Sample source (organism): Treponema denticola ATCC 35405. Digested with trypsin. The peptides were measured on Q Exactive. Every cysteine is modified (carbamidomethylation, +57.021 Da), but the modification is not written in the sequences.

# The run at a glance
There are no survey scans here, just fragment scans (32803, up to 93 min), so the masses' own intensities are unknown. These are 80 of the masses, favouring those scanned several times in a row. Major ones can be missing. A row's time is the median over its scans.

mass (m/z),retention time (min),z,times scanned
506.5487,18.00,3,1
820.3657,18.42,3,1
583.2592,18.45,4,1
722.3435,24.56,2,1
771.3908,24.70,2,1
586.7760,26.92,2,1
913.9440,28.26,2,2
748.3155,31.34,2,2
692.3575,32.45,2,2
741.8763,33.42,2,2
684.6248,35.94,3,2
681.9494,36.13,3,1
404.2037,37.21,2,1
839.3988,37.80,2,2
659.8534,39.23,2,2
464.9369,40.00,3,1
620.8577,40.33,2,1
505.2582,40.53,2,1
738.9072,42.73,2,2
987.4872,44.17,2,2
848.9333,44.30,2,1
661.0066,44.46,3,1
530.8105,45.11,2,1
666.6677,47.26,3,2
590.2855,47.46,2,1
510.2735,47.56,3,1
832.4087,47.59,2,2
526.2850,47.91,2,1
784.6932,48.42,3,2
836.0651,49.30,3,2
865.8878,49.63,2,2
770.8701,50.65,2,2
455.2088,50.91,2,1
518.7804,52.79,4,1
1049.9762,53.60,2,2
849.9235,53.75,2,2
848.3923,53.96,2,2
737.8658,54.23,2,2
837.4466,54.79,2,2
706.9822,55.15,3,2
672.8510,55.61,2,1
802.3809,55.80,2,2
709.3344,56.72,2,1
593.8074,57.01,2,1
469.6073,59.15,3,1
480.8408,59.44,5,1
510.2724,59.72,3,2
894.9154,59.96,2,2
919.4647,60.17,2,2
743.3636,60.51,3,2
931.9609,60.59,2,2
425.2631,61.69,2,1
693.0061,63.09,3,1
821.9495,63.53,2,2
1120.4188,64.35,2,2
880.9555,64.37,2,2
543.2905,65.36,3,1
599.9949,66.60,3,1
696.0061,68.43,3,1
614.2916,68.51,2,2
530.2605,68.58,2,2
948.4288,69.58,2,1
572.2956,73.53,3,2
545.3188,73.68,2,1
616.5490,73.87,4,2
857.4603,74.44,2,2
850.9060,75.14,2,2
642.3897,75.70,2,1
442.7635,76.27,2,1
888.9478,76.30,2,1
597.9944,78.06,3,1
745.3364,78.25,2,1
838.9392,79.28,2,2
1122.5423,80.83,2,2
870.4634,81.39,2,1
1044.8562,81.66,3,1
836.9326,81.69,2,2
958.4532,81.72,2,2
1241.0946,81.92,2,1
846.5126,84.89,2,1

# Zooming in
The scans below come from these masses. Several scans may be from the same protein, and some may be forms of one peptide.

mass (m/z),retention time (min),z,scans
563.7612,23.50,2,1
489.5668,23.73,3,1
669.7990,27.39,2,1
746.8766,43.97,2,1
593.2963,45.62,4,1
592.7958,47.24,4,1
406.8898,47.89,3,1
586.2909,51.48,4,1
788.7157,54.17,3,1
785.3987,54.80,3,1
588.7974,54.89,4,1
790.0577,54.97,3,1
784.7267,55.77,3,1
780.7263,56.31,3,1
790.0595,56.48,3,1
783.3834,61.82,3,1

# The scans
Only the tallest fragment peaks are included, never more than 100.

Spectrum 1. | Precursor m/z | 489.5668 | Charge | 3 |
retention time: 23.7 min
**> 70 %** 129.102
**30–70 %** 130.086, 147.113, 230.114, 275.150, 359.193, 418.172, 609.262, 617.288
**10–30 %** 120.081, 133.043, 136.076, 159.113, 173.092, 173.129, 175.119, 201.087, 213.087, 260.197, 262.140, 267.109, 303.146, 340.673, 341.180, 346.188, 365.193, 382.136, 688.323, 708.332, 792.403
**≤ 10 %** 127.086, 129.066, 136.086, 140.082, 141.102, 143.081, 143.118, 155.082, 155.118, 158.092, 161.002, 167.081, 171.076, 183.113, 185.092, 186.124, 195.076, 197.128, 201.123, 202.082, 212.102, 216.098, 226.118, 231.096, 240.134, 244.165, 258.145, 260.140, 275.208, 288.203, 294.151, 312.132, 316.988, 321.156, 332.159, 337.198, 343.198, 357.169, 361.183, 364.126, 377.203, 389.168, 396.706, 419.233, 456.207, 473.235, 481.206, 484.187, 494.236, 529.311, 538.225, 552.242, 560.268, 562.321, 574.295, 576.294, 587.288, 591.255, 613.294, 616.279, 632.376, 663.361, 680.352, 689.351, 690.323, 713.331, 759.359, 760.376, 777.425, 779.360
Peptide: AGVHEDVAAGSNPDK
Estimated confidence: confident
Source protein: Major outer sheath protein (TDE_0405, F7IWF6)
Peak annotations: 129.066 (b2+) | 129.102 (y1-H2O+) | 130.086 (y1-NH3+) | 147.113 (y1+) | 216.098 (int(AGS)) | 262.140 (y2+) | 337.198 (a4+) | 341.180 (y3-H2O+) | 359.193 (y3+) | 364.126 (int(HED-H2O)) | 365.193 (b4+) | 382.136 (int(HED)) | 456.207 (y4-NH3+) | 473.235 (y4+) | 481.206 (int(VHED)) | 494.236 (b5+) | 560.268 (y5+) | 591.255 (b6-H2O+) | 609.262 (b6+) | 617.288 (y6+) | 688.323 (y7+) | 690.323 (b7-H2O+) | 708.332 (b7+) | 759.359 (y8+) | 779.360 (b8+)

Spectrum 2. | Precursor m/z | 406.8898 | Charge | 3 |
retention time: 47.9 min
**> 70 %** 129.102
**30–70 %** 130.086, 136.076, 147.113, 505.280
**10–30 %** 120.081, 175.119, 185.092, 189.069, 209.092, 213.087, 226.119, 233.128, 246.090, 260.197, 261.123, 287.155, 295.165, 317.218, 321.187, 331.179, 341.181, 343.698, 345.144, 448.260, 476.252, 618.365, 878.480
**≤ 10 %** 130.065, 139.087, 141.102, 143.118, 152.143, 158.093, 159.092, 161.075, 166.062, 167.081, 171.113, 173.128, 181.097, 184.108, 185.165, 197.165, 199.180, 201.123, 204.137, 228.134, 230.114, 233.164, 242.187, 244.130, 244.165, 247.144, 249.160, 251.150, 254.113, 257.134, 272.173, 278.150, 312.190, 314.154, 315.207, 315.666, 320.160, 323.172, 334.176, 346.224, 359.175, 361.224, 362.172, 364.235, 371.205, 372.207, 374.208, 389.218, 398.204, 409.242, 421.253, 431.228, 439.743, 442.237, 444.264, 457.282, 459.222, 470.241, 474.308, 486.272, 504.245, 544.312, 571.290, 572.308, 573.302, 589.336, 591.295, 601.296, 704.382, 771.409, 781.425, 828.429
Peptide: PDKPYLGMGLK
Estimated confidence: confident
Source protein: Major outer sheath protein (TDE_0405, F7IWF6)
Peak annotations: 129.102 (y1-H2O+) | 130.086 (y1-NH3+) | 136.076 (imm(Y)) | 147.113 (y1+) | 185.092 (a2+) | 213.087 (b2+) | 242.187 (y2-H2O+) | 246.090 (int(GMG)) | 260.197 (y2+) | 317.218 (y3+) | 323.172 (b3-H2O+) | 334.176 (int(YLG)) | 341.181 (b3+) | 359.175 (int(LGMG)) | 374.208 (int(PYL)) | 389.218 (int(KPY)) | 431.228 (y4-NH3+) | 439.743 (y8++) | 448.260 (y4+) | 504.245 (int(DKPY)) | 505.280 (y5+) | 573.302 (a5+) | 601.296 (b5+) | 618.365 (y6+) | 771.409 (b7+) | 781.425 (y7+) | 878.480 (y8+)

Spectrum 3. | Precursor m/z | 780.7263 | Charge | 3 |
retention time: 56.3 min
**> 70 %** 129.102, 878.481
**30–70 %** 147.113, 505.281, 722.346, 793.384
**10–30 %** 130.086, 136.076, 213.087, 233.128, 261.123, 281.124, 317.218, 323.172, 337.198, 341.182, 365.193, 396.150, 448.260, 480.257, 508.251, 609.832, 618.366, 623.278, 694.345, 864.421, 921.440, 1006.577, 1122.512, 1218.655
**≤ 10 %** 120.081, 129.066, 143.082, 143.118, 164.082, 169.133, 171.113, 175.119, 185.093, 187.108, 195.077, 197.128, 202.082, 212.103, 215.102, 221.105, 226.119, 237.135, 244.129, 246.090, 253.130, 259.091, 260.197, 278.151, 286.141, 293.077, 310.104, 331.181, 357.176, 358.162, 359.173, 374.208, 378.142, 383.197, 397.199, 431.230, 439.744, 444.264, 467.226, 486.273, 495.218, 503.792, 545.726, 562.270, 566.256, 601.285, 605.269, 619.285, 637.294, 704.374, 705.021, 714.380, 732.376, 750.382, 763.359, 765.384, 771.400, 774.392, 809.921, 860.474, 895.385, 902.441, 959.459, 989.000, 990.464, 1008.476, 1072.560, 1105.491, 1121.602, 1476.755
Relative to scan 1, this peptide measures about 873.48 Da heavier. Recurring here: scan 1's b2+, b4+ and y1+.
Peptide: AGVHE(+14.02)DVAAGSNPDKPYLGMGLK
Estimated confidence: probable
Source protein: Major outer sheath protein (TDE_0405, F7IWF6)
Peak annotations: 129.066 (b2+) | 129.102 (y1-H2O+) | 130.086 (y1-NH3+) | 136.076 (imm(Y)) | 143.082 (int(AA)) | 143.118 (int(VA-CO)) | 147.113 (y1+) | 171.113 (int(VA)) | 185.093 (int(PD-CO)) | 187.108 (int(DV-CO)) | 202.082 (int(SN)) | 212.103 (int(NP)) | 213.087 (int(PD)) | 215.102 (int(DV)) | 233.128 (int(PY-CO)) | 237.135 (int(VH)) | 244.129 (int(DK)) | 246.090 (int(GMG)) | 253.130 (int(HE(+14.02)-CO)) | 259.091 (int(E(+14.02)D)) | 260.197 (y2+) | 261.123 (int(PY)) | 281.124 (int(HE(+14.02))) | 286.141 (int(DVA)) | 317.218 (y3+) | 337.198 (a4+) | 341.182 (int(PDK)) | 357.176 (int(DVAA)) | 358.162 (int(E(+14.02)DV)) | 359.173 (int(LGMG)) | 365.193 (b4+) | 374.208 (int(PYL)) | 378.142 (int(HE(+14.02)D-H2O)) | 396.150 (int(HE(+14.02)D)) | 397.199 (b8++) | 431.230 (y4-NH3+) | 439.744 (y8++) | 448.260 (y4+) | 480.257 (a5+) | 495.218 (int(VHE(+14.02)D)) | 503.792 (y9++) | 505.281 (y5+) | 508.251 (b5+) | 562.270 (int(PYLGM)) | 601.285 (b13-H2O++) | 605.269 (b6-H2O+) | 609.832 (y11++) | 618.366 (y6+) | 623.278 (b6+) | 705.021 (y20+++) | 714.380 (int(PDKPYL)) | 722.346 (b7+) | 765.384 (a8+) | 774.392 (y15++) | 793.384 (b8+) | 809.921 (y16++) | 864.421 (b9+) | 878.481 (y8+) | 921.440 (b10+) | 990.464 (b11-H2O+) | 1006.577 (y9+) | 1008.476 (b11+) | 1105.491 (b12-NH3+) | 1121.602 (y10+) | 1122.512 (b12+) | 1218.655 (y11+) | 1476.755 (y14+)

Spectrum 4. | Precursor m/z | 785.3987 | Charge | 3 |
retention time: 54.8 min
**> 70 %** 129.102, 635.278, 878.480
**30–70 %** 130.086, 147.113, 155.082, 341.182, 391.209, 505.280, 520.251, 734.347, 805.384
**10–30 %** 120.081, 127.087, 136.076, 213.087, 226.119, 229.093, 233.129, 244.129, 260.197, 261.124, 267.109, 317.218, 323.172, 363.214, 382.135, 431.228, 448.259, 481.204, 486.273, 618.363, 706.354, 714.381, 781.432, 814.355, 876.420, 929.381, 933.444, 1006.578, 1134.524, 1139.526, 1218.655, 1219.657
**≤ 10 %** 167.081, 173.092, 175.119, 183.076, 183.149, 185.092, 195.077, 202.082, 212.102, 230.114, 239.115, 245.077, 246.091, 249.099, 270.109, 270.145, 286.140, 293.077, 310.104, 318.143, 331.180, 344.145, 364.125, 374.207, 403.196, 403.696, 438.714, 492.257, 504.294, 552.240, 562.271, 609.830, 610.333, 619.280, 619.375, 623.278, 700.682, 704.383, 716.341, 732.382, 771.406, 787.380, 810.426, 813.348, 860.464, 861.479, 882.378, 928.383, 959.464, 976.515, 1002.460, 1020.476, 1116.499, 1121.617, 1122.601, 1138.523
Peptide: unidentified

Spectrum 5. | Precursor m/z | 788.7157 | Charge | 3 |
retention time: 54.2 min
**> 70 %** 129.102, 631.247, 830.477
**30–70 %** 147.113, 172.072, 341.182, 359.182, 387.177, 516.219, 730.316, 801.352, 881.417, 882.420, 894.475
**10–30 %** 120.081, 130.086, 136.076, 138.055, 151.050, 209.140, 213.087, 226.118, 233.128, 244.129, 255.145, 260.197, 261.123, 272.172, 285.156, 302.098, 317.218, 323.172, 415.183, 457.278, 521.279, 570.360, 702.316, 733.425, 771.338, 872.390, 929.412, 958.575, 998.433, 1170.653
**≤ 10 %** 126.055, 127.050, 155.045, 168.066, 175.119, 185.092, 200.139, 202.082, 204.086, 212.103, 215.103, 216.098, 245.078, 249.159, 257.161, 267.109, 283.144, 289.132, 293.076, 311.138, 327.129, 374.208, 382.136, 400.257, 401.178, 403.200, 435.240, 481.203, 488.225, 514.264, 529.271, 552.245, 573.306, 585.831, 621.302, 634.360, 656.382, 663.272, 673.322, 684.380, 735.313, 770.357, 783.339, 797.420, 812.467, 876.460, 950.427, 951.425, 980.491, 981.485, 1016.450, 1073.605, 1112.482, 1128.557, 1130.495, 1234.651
Peptide: none found

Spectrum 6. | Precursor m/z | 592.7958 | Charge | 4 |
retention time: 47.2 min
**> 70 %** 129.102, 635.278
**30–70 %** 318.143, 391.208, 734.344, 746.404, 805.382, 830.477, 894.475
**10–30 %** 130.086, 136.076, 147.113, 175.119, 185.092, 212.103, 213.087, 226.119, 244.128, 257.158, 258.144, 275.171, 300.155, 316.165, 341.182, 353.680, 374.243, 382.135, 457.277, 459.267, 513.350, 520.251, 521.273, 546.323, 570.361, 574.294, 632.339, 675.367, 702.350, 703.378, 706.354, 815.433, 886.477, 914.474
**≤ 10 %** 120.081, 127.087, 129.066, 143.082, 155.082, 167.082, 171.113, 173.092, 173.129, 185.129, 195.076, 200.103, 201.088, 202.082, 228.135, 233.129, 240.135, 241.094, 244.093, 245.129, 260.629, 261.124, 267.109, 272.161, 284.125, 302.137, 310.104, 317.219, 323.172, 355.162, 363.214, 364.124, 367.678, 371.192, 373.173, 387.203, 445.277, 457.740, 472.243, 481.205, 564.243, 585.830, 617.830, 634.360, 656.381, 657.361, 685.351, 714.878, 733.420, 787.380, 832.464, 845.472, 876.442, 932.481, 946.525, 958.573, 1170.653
Peptide: (+26.02)-AGVHEDVAAGSNPDKPYLGM(+15.99)GLK
Estimated confidence: probable
Source protein: Major outer sheath protein (TDE_0405, F7IWF6)
Peak annotations: 127.087 (a2+) | 129.102 (y1-H2O+) | 130.086 (y1-NH3+) | 136.076 (imm(Y)) | 147.113 (y1+) | 155.082 (b2+) | 200.103 (int(AAG)) | 260.629 (b5++) | 317.219 (y3+) | 318.143 (b6++) | 341.182 (int(PDK)) | 363.214 (a4+) | 364.124 (int(HED-H2O)) | 367.678 (b7++) | 382.135 (int(HED)) | 391.208 (b4+) | 457.277 (y5-CH4SO+) | 481.205 (int(VHED)) | 520.251 (b5+) | 521.273 (y5+) | 570.361 (y6-CH4SO+) | 585.830 (y11-CH4SO++) | 617.830 (y11++) | 634.360 (y6+) | 635.278 (b6+) | 706.354 (a7+) | 733.420 (y7-CH4SO+) | 734.344 (b7+) | 787.380 (b8-H2O+) | 805.382 (b8+) | 830.477 (y8-CH4SO+) | 894.475 (y8+) | 958.573 (y9-CH4SO+) | 1170.653 (y11-CH4SO+)

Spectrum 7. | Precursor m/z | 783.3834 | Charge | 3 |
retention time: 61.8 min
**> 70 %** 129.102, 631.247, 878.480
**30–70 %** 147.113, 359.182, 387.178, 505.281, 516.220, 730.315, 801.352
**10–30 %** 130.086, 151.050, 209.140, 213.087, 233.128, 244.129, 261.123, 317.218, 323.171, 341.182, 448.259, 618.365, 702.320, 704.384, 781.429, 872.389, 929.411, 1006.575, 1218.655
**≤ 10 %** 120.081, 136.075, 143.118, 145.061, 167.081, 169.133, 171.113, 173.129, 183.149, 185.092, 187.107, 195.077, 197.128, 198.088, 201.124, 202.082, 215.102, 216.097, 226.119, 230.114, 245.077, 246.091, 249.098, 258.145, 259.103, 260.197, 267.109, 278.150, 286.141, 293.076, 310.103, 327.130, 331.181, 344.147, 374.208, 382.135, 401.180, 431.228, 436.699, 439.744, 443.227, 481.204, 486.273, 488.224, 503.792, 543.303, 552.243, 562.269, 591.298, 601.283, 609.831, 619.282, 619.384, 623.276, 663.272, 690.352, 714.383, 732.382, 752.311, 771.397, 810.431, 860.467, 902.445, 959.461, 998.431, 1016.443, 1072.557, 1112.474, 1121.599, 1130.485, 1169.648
Peptide: no confident match

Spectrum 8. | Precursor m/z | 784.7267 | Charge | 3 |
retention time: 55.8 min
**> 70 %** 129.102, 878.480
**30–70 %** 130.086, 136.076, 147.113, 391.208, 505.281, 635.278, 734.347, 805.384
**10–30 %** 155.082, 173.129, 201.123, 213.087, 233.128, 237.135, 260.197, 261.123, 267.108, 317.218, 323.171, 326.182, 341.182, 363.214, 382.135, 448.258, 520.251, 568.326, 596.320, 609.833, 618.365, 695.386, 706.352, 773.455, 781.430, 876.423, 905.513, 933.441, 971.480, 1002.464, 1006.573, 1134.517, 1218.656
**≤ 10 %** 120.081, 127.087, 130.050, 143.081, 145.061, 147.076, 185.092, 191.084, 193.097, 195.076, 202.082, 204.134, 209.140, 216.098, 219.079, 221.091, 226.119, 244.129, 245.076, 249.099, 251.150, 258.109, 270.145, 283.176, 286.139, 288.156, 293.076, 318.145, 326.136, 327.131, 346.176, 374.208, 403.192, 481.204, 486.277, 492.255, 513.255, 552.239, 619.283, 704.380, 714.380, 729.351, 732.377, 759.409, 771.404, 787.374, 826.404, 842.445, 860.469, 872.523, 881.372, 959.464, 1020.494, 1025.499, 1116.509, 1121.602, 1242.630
Compared with scan 6, this peptide measures about 16.00 Da lighter. Recurring here: that scan's b4+, b5+, b6+, b6++, b7+, b8+, y1+ and y3+. Moved by the same mass, divided by the ion's charge: that scan's y5+ to 505.281, y6+ to 618.365, y8+ to 878.480, y11++ to 609.833.
Peptide: (+26.02)-AGVHEDVAAGSNPDKPYLGMGLK
Estimated confidence: probable
Source protein: Major outer sheath protein (TDE_0405, F7IWF6)
Peak annotations: 127.087 (a2+) | 129.102 (y1-H2O+) | 130.086 (y1-NH3+) | 136.076 (imm(Y)) | 143.081 (int(AA)) | 145.061 (int(GS)) | 147.113 (y1+) | 155.082 (b2+) | 185.092 (int(PD-CO)) | 202.082 (int(SN)) | 209.140 (int(VH-CO)) | 213.087 (int(PD)) | 216.098 (int(AGS)) | 233.128 (int(PY-CO)) | 237.135 (int(VH)) | 244.129 (int(DK)) | 245.076 (int(ED)) | 249.099 (int(HE-H2O)) | 260.197 (y2+) | 261.123 (int(PY)) | 267.108 (int(HE)) | 286.139 (int(DVA)) | 317.218 (y3+) | 318.145 (b6++) | 327.131 (int(NPD)) | 341.182 (int(PDK)) | 363.214 (a4+) | 374.208 (int(PYL)) | 382.135 (int(HED)) | 391.208 (b4+) | 403.192 (b8++) | 448.258 (y4+) | 481.204 (int(VHED)) | 492.255 (a5+) | 505.281 (y5+) | 520.251 (b5+) | 609.833 (y11++) | 618.365 (y6+) | 635.278 (b6+) | 706.352 (a7+) | 714.380 (int(PDKPYL)) | 734.347 (b7+) | 781.430 (y7+) | 787.374 (b8-H2O+) | 805.384 (b8+) | 876.423 (b9+) | 878.480 (y8+) | 933.441 (b10+) | 1002.464 (b11-H2O+) | 1006.573 (y9+) | 1116.509 (b12-H2O+) | 1121.602 (y10+) | 1134.517 (b12+) | 1218.656 (y11+)

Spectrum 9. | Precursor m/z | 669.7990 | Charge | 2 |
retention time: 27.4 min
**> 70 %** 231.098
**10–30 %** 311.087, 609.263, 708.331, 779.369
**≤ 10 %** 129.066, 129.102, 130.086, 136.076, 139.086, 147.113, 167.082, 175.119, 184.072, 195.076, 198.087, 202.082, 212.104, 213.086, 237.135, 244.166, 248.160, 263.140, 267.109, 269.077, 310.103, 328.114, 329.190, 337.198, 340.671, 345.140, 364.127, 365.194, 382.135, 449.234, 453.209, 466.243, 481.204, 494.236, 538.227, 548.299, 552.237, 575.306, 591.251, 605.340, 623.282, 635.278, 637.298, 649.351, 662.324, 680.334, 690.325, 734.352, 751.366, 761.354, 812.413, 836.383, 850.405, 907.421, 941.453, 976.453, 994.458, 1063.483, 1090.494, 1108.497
Relative to scan 1, this peptide measures about 128.10 Da lighter. The peaks in common include that scan's b2+, b4+, b5+, b6+, b7+ and b8+. Shifted by that mass: scan 1's y3+ to 231.098 (y2+ here), y4+ to 345.140 (y3+ here).
Peptide: AGVHEDVAAGSNPD
Estimated confidence: confident
Source protein: Major outer sheath protein (TDE_0405, F7IWF6)
Peak annotations: 129.066 (b2+) | 184.072 (int(SN-H2O)) | 202.082 (int(SN)) | 212.104 (int(NP)) | 213.086 (y2-H2O+) | 231.098 (y2+) | 237.135 (int(VH)) | 267.109 (int(HE)) | 328.114 (y3-NH3+) | 337.198 (a4+) | 345.140 (y3+) | 364.127 (int(HED-H2O)) | 365.194 (b4+) | 382.135 (int(HED)) | 466.243 (a5+) | 481.204 (int(VHED)) | 494.236 (b5+) | 591.251 (b6-H2O+) | 609.263 (b6+) | 680.334 (a7+) | 690.325 (b7-H2O+) | 708.331 (b7+) | 761.354 (b8-H2O+) | 779.369 (b8+) | 850.405 (b9+) | 907.421 (b10+) | 976.453 (b11-H2O+) | 994.458 (b11+) | 1090.494 (b12-H2O+) | 1108.497 (b12+)

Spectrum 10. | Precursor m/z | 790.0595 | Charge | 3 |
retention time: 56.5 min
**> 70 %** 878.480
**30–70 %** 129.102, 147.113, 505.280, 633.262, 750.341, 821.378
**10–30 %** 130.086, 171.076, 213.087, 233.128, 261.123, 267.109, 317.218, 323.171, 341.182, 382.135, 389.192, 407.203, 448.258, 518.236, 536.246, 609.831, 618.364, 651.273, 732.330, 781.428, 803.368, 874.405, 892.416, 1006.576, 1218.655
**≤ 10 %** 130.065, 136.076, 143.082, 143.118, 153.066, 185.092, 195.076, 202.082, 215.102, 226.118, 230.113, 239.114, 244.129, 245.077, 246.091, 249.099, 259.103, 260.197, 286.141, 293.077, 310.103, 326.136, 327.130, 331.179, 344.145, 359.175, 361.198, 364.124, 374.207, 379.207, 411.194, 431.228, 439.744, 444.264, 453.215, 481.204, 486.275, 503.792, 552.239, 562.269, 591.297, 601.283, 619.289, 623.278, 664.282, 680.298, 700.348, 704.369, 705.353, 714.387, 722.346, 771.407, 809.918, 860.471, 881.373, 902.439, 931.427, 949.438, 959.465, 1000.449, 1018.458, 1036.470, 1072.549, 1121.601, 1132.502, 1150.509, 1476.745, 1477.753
Compared with scan 8, this peptide measures about 16.00 Da heavier. The peaks in common include that scan's y5+, y6+, y7+, y8+, y9+, y10+, y11+ and y11++. Moved by the same mass: that scan's b2+ to 171.076, b4+ to 407.203, b5+ to 536.246, b6+ to 651.273, b7+ to 750.341.
Peptide: (+42.01)-AGVHEDVAAGSNPDKPYLGMGLK
Estimated confidence: probable
Source protein: Major outer sheath protein (TDE_0405, F7IWF6)
Peak annotations: 129.102 (y1-H2O+) | 130.086 (y1-NH3+) | 136.076 (imm(Y)) | 143.082 (a2+) | 147.113 (y1+) | 153.066 (b2-H2O+) | 171.076 (b2+) | 185.092 (int(PD-CO)) | 202.082 (int(SN)) | 213.087 (int(PD)) | 215.102 (int(DV)) | 233.128 (int(PY-CO)) | 239.114 (int(HE-CO)) | 244.129 (int(DK)) | 245.077 (int(ED)) | 246.091 (int(GMG)) | 249.099 (int(HE-H2O)) | 259.103 (int(GSN)) | 260.197 (y2+) | 261.123 (int(PY)) | 267.109 (int(HE)) | 286.141 (int(DVA)) | 317.218 (y3+) | 326.136 (int(EDV-H2O)) | 327.130 (int(NPD)) | 341.182 (int(PDK)) | 344.145 (int(EDV)) | 359.175 (int(LGMG)) | 364.124 (int(HED-H2O)) | 374.207 (int(PYL)) | 379.207 (a4+) | 382.135 (int(HED)) | 389.192 (b4-H2O+) | 407.203 (b4+) | 411.194 (b8++) | 431.228 (y4-NH3+) | 439.744 (y8++) | 448.258 (y4+) | 481.204 (int(VHED)) | 503.792 (y9++) | 505.280 (y5+) | 518.236 (b5-H2O+) | 536.246 (b5+) | 562.269 (int(PYLGM)) | 609.831 (y11++) | 618.364 (y6+) | 619.289 (int(PYLGMG)) | 623.278 (a6+) | 633.262 (b6-H2O+) | 651.273 (b6+) | 700.348 (y20+++) | 714.387 (int(PDKPYL)) | 722.346 (a7+) | 732.330 (b7-H2O+) | 750.341 (b7+) | 781.428 (y7+) | 803.368 (b8-H2O+) | 809.918 (y16++) | 821.378 (b8+) | 874.405 (b9-H2O+) | 878.480 (y8+) | 892.416 (b9+) | 931.427 (b10-H2O+) | 949.438 (b10+) | 1006.576 (y9+) | 1018.458 (b11-H2O+) | 1036.470 (b11+) | 1121.601 (y10+) | 1132.502 (b12-H2O+) | 1150.509 (b12+) | 1218.655 (y11+) | 1476.745 (y14+) | 1477.753 (y14+ isotope)

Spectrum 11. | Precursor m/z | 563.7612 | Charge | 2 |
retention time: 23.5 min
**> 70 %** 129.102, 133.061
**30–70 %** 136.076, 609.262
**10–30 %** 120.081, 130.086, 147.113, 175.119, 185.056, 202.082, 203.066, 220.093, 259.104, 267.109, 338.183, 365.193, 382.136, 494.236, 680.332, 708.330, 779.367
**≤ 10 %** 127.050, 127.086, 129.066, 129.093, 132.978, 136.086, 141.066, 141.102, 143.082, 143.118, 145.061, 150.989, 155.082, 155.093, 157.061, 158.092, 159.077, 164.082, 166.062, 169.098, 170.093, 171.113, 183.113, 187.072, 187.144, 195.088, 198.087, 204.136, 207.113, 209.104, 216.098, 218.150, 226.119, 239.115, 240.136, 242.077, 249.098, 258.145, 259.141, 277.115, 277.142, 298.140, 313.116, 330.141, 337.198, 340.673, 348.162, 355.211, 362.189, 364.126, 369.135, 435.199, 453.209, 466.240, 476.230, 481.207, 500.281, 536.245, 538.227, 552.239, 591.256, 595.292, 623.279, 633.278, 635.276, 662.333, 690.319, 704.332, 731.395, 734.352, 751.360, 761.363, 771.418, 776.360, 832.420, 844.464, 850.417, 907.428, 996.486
Relative to scan 9, the neutral mass is about 212.08 Da lighter. Shared peaks include scan 9's b2+, b4+, b5+, b6+, b7+, b8+ and b10+. Moved by the same mass: that scan's y3+ to 133.061 (y1+ here).
Peptide: AGVHEDVAAGSN
Estimated confidence: confident
Source protein: Major outer sheath protein (TDE_0405, F7IWF6)
Peak annotations: 129.066 (b2+) | 133.061 (y1+) | 198.087 (int(AGS-H2O)) | 202.082 (y2-H2O+) | 203.066 (y2-NH3+) | 216.098 (int(AGS)) | 220.093 (y2+) | 259.104 (y3-H2O+) | 277.115 (y3+) | 330.141 (y4-H2O+) | 337.198 (a4+) | 364.126 (int(HED-H2O)) | 365.193 (b4+) | 382.136 (int(HED)) | 466.240 (a5+) | 476.230 (b5-H2O+) | 481.207 (int(VHED)) | 494.236 (b5+) | 591.256 (b6-H2O+) | 609.262 (b6+) | 633.278 (y7+) | 680.332 (a7+) | 690.319 (b7-H2O+) | 708.330 (b7+) | 761.363 (b8-H2O+) | 779.367 (b8+) | 907.428 (b10+)

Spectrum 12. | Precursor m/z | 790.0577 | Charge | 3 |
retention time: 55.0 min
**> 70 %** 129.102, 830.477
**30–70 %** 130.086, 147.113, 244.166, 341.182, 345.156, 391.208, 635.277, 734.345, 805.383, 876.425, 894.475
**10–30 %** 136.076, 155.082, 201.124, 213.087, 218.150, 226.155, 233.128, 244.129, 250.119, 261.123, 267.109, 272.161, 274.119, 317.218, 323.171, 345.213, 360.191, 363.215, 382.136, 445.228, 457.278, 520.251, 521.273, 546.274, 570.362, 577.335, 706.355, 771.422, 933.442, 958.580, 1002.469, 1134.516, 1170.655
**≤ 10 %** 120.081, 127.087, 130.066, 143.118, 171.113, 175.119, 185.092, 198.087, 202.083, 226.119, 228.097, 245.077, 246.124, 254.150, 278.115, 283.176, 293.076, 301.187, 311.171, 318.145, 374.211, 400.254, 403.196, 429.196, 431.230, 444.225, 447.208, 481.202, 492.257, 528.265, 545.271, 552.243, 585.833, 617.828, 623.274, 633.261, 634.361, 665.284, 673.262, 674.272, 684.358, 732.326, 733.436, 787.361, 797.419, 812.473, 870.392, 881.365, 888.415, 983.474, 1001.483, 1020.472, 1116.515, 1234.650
Same neutral mass as scan 6, in a different charge state, but 8 min later. The peaks in common include scan 6's b7+, b8+, y1+, y3+, y5+, y6+, y8+ and y11++.
Peptide: (+26.02)-AGVHEDVAAGSNPDKPYLGM(+15.99)GLK
Estimated confidence: probable
Source protein: Major outer sheath protein (TDE_0405, F7IWF6)
Peak annotations: 127.087 (a2+) | 129.102 (y1-H2O+) | 130.086 (y1-NH3+) | 136.076 (imm(Y)) | 147.113 (y1+) | 155.082 (b2+) | 226.155 (a3+) | 254.150 (b3+) | 317.218 (y3+) | 318.145 (b6++) | 341.182 (int(PDK)) | 363.215 (a4+) | 382.136 (int(HED)) | 391.208 (b4+) | 400.254 (y4-CH4SO+) | 403.196 (b8++) | 431.230 (int(PYLG)) | 457.278 (y5-CH4SO+) | 481.202 (int(VHED)) | 492.257 (a5+) | 520.251 (b5+) | 521.273 (y5+) | 570.362 (y6-CH4SO+) | 585.833 (y11-CH4SO++) | 617.828 (y11++) | 634.361 (y6+) | 635.277 (b6+) | 665.284 (b14-NH3++) | 706.355 (a7+) | 734.345 (b7+) | 797.419 (y7+) | 805.383 (b8+) | 830.477 (y8-CH4SO+) | 876.425 (b9+) | 894.475 (y8+) | 933.442 (b10+) | 1002.469 (b11-H2O+) | 1020.472 (b11+) | 1116.515 (b12-H2O+) | 1134.516 (b12+) | 1170.655 (y11-CH4SO+) | 1234.650 (y11+)

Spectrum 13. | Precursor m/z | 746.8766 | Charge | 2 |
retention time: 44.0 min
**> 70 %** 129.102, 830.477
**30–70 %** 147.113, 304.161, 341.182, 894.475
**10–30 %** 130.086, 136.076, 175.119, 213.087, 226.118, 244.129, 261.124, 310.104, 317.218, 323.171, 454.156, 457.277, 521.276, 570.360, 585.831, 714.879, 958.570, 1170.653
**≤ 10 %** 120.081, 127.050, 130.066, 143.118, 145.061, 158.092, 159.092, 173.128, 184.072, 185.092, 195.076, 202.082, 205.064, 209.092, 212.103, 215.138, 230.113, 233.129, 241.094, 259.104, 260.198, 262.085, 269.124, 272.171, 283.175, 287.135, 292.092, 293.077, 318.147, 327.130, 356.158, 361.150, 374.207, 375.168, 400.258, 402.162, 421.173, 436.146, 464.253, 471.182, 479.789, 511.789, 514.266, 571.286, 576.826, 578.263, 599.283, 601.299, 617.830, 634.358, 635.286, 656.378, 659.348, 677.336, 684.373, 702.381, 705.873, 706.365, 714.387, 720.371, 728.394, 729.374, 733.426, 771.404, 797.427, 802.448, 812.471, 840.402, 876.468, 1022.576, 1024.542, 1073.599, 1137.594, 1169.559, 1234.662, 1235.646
Relative to scan 2, this peptide measures about 274.09 Da heavier. The peaks in common include that scan's y1+, y2+ and y3+.
Peptide: GSNPDKPYLGM(+15.99)GLK
Estimated confidence: confident
Source protein: Major outer sheath protein (TDE_0405, F7IWF6)
Peak annotations: 127.050 (b2-H2O+) | 129.102 (y1-H2O+) | 130.086 (y1-NH3+) | 136.076 (imm(Y)) | 145.061 (b2+) | 147.113 (y1+) | 241.094 (b3-H2O+) | 259.104 (b3+) | 260.198 (y2+) | 262.085 (int(GM(+15.99)G)) | 317.218 (y3+) | 318.147 (int(LGM(+15.99))) | 327.130 (int(NPD)) | 341.182 (int(PDK)) | 356.158 (b4+) | 374.207 (int(PYL)) | 375.168 (int(LGM(+15.99)G)) | 400.258 (y4-CH4SO+) | 454.156 (b5-NH3+) | 457.277 (y5-CH4SO+) | 464.253 (y4+) | 471.182 (b5+) | 479.789 (y9-CH4SO++) | 511.789 (y9++) | 521.276 (y5+) | 570.360 (y6-CH4SO+) | 571.286 (a6+) | 578.263 (int(PYLGM(+15.99))) | 585.831 (y11-CH4SO++) | 599.283 (b6+) | 601.299 (int(PDKPY)) | 617.830 (y11++) | 634.358 (y6+) | 635.286 (int(PYLGM(+15.99)G)) | 714.387 (int(PDKPYL)) | 714.879 (prec-CH4SO++) | 733.426 (y7-CH4SO+) | 797.427 (y7+) | 830.477 (y8-CH4SO+) | 894.475 (y8+) | 958.570 (y9-CH4SO+) | 1022.576 (y9+) | 1073.599 (y10-CH4SO+) | 1137.594 (y10+) | 1169.559 (b12-CH4SO+) | 1170.653 (y11-CH4SO+) | 1234.662 (y11+)

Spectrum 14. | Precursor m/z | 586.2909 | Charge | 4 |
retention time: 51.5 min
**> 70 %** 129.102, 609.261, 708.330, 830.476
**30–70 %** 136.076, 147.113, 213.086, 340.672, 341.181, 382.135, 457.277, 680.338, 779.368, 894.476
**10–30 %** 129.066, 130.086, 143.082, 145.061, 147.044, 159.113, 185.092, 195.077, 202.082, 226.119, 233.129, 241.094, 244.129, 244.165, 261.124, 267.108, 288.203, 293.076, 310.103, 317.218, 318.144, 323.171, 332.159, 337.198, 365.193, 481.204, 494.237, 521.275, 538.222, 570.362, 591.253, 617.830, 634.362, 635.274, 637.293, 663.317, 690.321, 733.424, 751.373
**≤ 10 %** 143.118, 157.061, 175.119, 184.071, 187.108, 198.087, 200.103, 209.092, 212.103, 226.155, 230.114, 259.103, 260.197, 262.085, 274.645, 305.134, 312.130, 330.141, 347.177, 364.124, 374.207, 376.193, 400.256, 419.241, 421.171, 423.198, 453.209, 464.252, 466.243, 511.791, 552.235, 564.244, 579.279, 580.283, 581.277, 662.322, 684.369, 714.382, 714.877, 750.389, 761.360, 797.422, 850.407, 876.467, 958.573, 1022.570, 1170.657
Against scan 12, the neutral mass is about 26.02 Da lighter. Recurring here: that scan's y1+, y3+, y5+, y6+, y7+, y8+ and y11++. Moved by the same mass, divided by the ion's charge: scan 12's b2+ to 129.066, b4+ to 365.193, b5+ to 494.237, b6+ to 609.261, b6++ to 305.134.
Peptide: AGVHEDVAAGSNPDKPYLGM(+15.99)GLK
Estimated confidence: confident
Source protein: Major outer sheath protein (TDE_0405, F7IWF6)
Peak annotations: 129.066 (b2+) | 129.102 (y1-H2O+) | 130.086 (y1-NH3+) | 136.076 (imm(Y)) | 147.113 (y1+) | 159.113 (y3++) | 200.103 (int(AAG)) | 241.094 (int(GSN-H2O)) | 259.103 (int(GSN)) | 260.197 (y2+) | 262.085 (int(GM(+15.99)G)) | 305.134 (b6++) | 317.218 (y3+) | 330.141 (int(AGSN)) | 337.198 (a4+) | 341.181 (int(PDK)) | 364.124 (int(HED-H2O)) | 365.193 (b4+) | 374.207 (int(PYL)) | 382.135 (int(HED)) | 400.256 (y4-CH4SO+) | 423.198 (int(GVHE)) | 457.277 (y5-CH4SO+) | 464.252 (y4+) | 466.243 (a5+) | 481.204 (int(VHED)) | 494.237 (b5+) | 511.791 (y9++) | 521.275 (y5+) | 570.362 (y6-CH4SO+) | 591.253 (b6-H2O+) | 609.261 (b6+) | 617.830 (y11++) | 634.362 (y6+) | 680.338 (a7+) | 690.321 (b7-H2O+) | 708.330 (b7+) | 714.382 (int(PDKPYL)) | 733.424 (y7-CH4SO+) | 751.373 (a8+) | 761.360 (b8-H2O+) | 779.368 (b8+) | 797.422 (y7+) | 830.476 (y8-CH4SO+) | 850.407 (b9+) | 894.476 (y8+) | 958.573 (y9-CH4SO+) | 1022.570 (y9+) | 1170.657 (y11-CH4SO+)

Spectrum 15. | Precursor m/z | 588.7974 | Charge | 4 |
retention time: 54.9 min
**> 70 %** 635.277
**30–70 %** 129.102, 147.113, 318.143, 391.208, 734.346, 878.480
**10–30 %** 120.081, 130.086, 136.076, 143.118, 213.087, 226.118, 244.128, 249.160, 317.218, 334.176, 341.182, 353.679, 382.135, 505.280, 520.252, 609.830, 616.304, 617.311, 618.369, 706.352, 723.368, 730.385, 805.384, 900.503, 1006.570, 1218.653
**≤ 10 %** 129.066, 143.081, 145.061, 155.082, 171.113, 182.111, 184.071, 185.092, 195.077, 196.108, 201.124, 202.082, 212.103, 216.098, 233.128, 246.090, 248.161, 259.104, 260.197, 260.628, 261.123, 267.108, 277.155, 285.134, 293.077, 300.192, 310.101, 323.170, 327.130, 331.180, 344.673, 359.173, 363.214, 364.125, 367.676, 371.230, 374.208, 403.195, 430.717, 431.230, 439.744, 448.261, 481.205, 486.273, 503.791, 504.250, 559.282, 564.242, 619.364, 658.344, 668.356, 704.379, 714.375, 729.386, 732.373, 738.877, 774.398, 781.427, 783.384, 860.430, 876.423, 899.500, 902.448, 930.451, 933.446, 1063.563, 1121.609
Same neutral mass as scan 8, at another charge. The peaks in common include scan 8's y5+, y6+, y7+, y8+, y9+, y10+, y11+ and y11++.
Peptide: (+26.02)-AGVHEDVAAGSNPDKPYLGMGLK
Estimated confidence: probable
Source protein: Major outer sheath protein (TDE_0405, F7IWF6)
Peak annotations: 129.066 (int(AG)) | 129.102 (y1-H2O+) | 130.086 (y1-NH3+) | 136.076 (imm(Y)) | 143.081 (int(AA)) | 143.118 (int(VA-CO)) | 145.061 (int(GS)) | 147.113 (y1+) | 155.082 (b2+) | 171.113 (int(VA)) | 184.071 (int(SN-H2O)) | 185.092 (int(PD-CO)) | 196.108 (b4++) | 202.082 (int(SN)) | 212.103 (int(NP)) | 213.087 (int(PD)) | 216.098 (int(AGS)) | 233.128 (int(PY-CO)) | 244.128 (int(DK)) | 246.090 (int(GMG)) | 249.160 (int(YL-CO)) | 259.104 (int(GSN)) | 260.197 (y2+) | 260.628 (b5++) | 261.123 (int(PY)) | 267.108 (int(HE)) | 277.155 (int(YL)) | 300.192 (y3-NH3+) | 317.218 (y3+) | 318.143 (b6++) | 327.130 (int(NPD)) | 334.176 (int(YLG)) | 341.182 (int(PDK)) | 359.173 (int(LGMG)) | 363.214 (a4+) | 364.125 (int(HED-H2O)) | 367.676 (b7++) | 374.208 (int(PYL)) | 382.135 (int(HED)) | 391.208 (b4+) | 403.195 (b8++) | 431.230 (y4-NH3+) | 439.744 (y8++) | 448.261 (y4+) | 481.205 (int(VHED)) | 503.791 (y9++) | 505.280 (y5+) | 520.252 (b5+) | 609.830 (y11++) | 618.369 (y6+) | 635.277 (b6+) | 658.344 (y12-NH3++) | 706.352 (a7+) | 734.346 (b7+) | 738.877 (y14++) | 774.398 (y15++) | 781.427 (y7+) | 805.384 (b8+) | 876.423 (b9+) | 878.480 (y8+) | 933.446 (b10+) | 1006.570 (y9+) | 1121.609 (y10+) | 1218.653 (y11+)

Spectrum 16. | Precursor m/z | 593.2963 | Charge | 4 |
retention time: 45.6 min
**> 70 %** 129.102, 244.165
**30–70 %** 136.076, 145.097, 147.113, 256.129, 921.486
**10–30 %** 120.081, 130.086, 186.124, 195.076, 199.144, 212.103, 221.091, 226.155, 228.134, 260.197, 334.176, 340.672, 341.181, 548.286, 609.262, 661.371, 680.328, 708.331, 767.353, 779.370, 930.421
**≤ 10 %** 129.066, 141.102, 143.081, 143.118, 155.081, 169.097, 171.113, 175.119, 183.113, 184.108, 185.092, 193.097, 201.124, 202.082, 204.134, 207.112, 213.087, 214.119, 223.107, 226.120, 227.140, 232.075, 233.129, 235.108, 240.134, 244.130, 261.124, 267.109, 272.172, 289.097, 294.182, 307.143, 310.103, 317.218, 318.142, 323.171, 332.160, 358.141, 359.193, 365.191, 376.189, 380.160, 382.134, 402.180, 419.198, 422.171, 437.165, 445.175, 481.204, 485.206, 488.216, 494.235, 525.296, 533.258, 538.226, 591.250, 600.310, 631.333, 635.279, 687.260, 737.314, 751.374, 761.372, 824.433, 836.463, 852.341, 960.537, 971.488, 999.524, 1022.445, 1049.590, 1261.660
Peptide: no reliable match

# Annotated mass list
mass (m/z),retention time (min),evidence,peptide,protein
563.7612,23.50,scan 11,AGVHEDVAAGSN,Major outer sheath protein (F7IWF6)
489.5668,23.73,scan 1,AGVHEDVAAGSNPDK,Major outer sheath protein (F7IWF6)
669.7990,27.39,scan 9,AGVHEDVAAGSNPD,Major outer sheath protein (F7IWF6)
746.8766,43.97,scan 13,GSNPDKPYLGM(+15.99)GLK,Major outer sheath protein (F7IWF6)
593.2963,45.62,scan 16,unknown,-
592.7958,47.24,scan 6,(+26.02)-AGVHEDVAAGSNPDKPYLGM(+15.99)GLK,Major outer sheath protein (F7IWF6)
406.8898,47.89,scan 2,PDKPYLGMGLK,Major outer sheath protein (F7IWF6)
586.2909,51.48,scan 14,AGVHEDVAAGSNPDKPYLGM(+15.99)GLK,Major outer sheath protein (F7IWF6)
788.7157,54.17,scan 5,unknown,-
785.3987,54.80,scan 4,unknown,-
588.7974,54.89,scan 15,(+26.02)-AGVHEDVAAGSNPDKPYLGMGLK,Major outer sheath protein (F7IWF6)
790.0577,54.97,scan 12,(+26.02)-AGVHEDVAAGSNPDKPYLGM(+15.99)GLK,Major outer sheath protein (F7IWF6)
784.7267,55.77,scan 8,(+26.02)-AGVHEDVAAGSNPDKPYLGMGLK,Major outer sheath protein (F7IWF6)
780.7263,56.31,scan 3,AGVHE(+14.02)DVAAGSNPDKPYLGMGLK,Major outer sheath protein (F7IWF6)
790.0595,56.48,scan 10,(+42.01)-AGVHEDVAAGSNPDKPYLGMGLK,Major outer sheath protein (F7IWF6)
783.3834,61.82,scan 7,unknown,-

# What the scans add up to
- Scans 1, 2, 3, 6, 8, 9, 10, 11, 12, 13, 14 and 15: 6 peptides of Major outer sheath protein (TDE_0405, F7IWF6). These scans cover residues 309-331 of its 543 residues.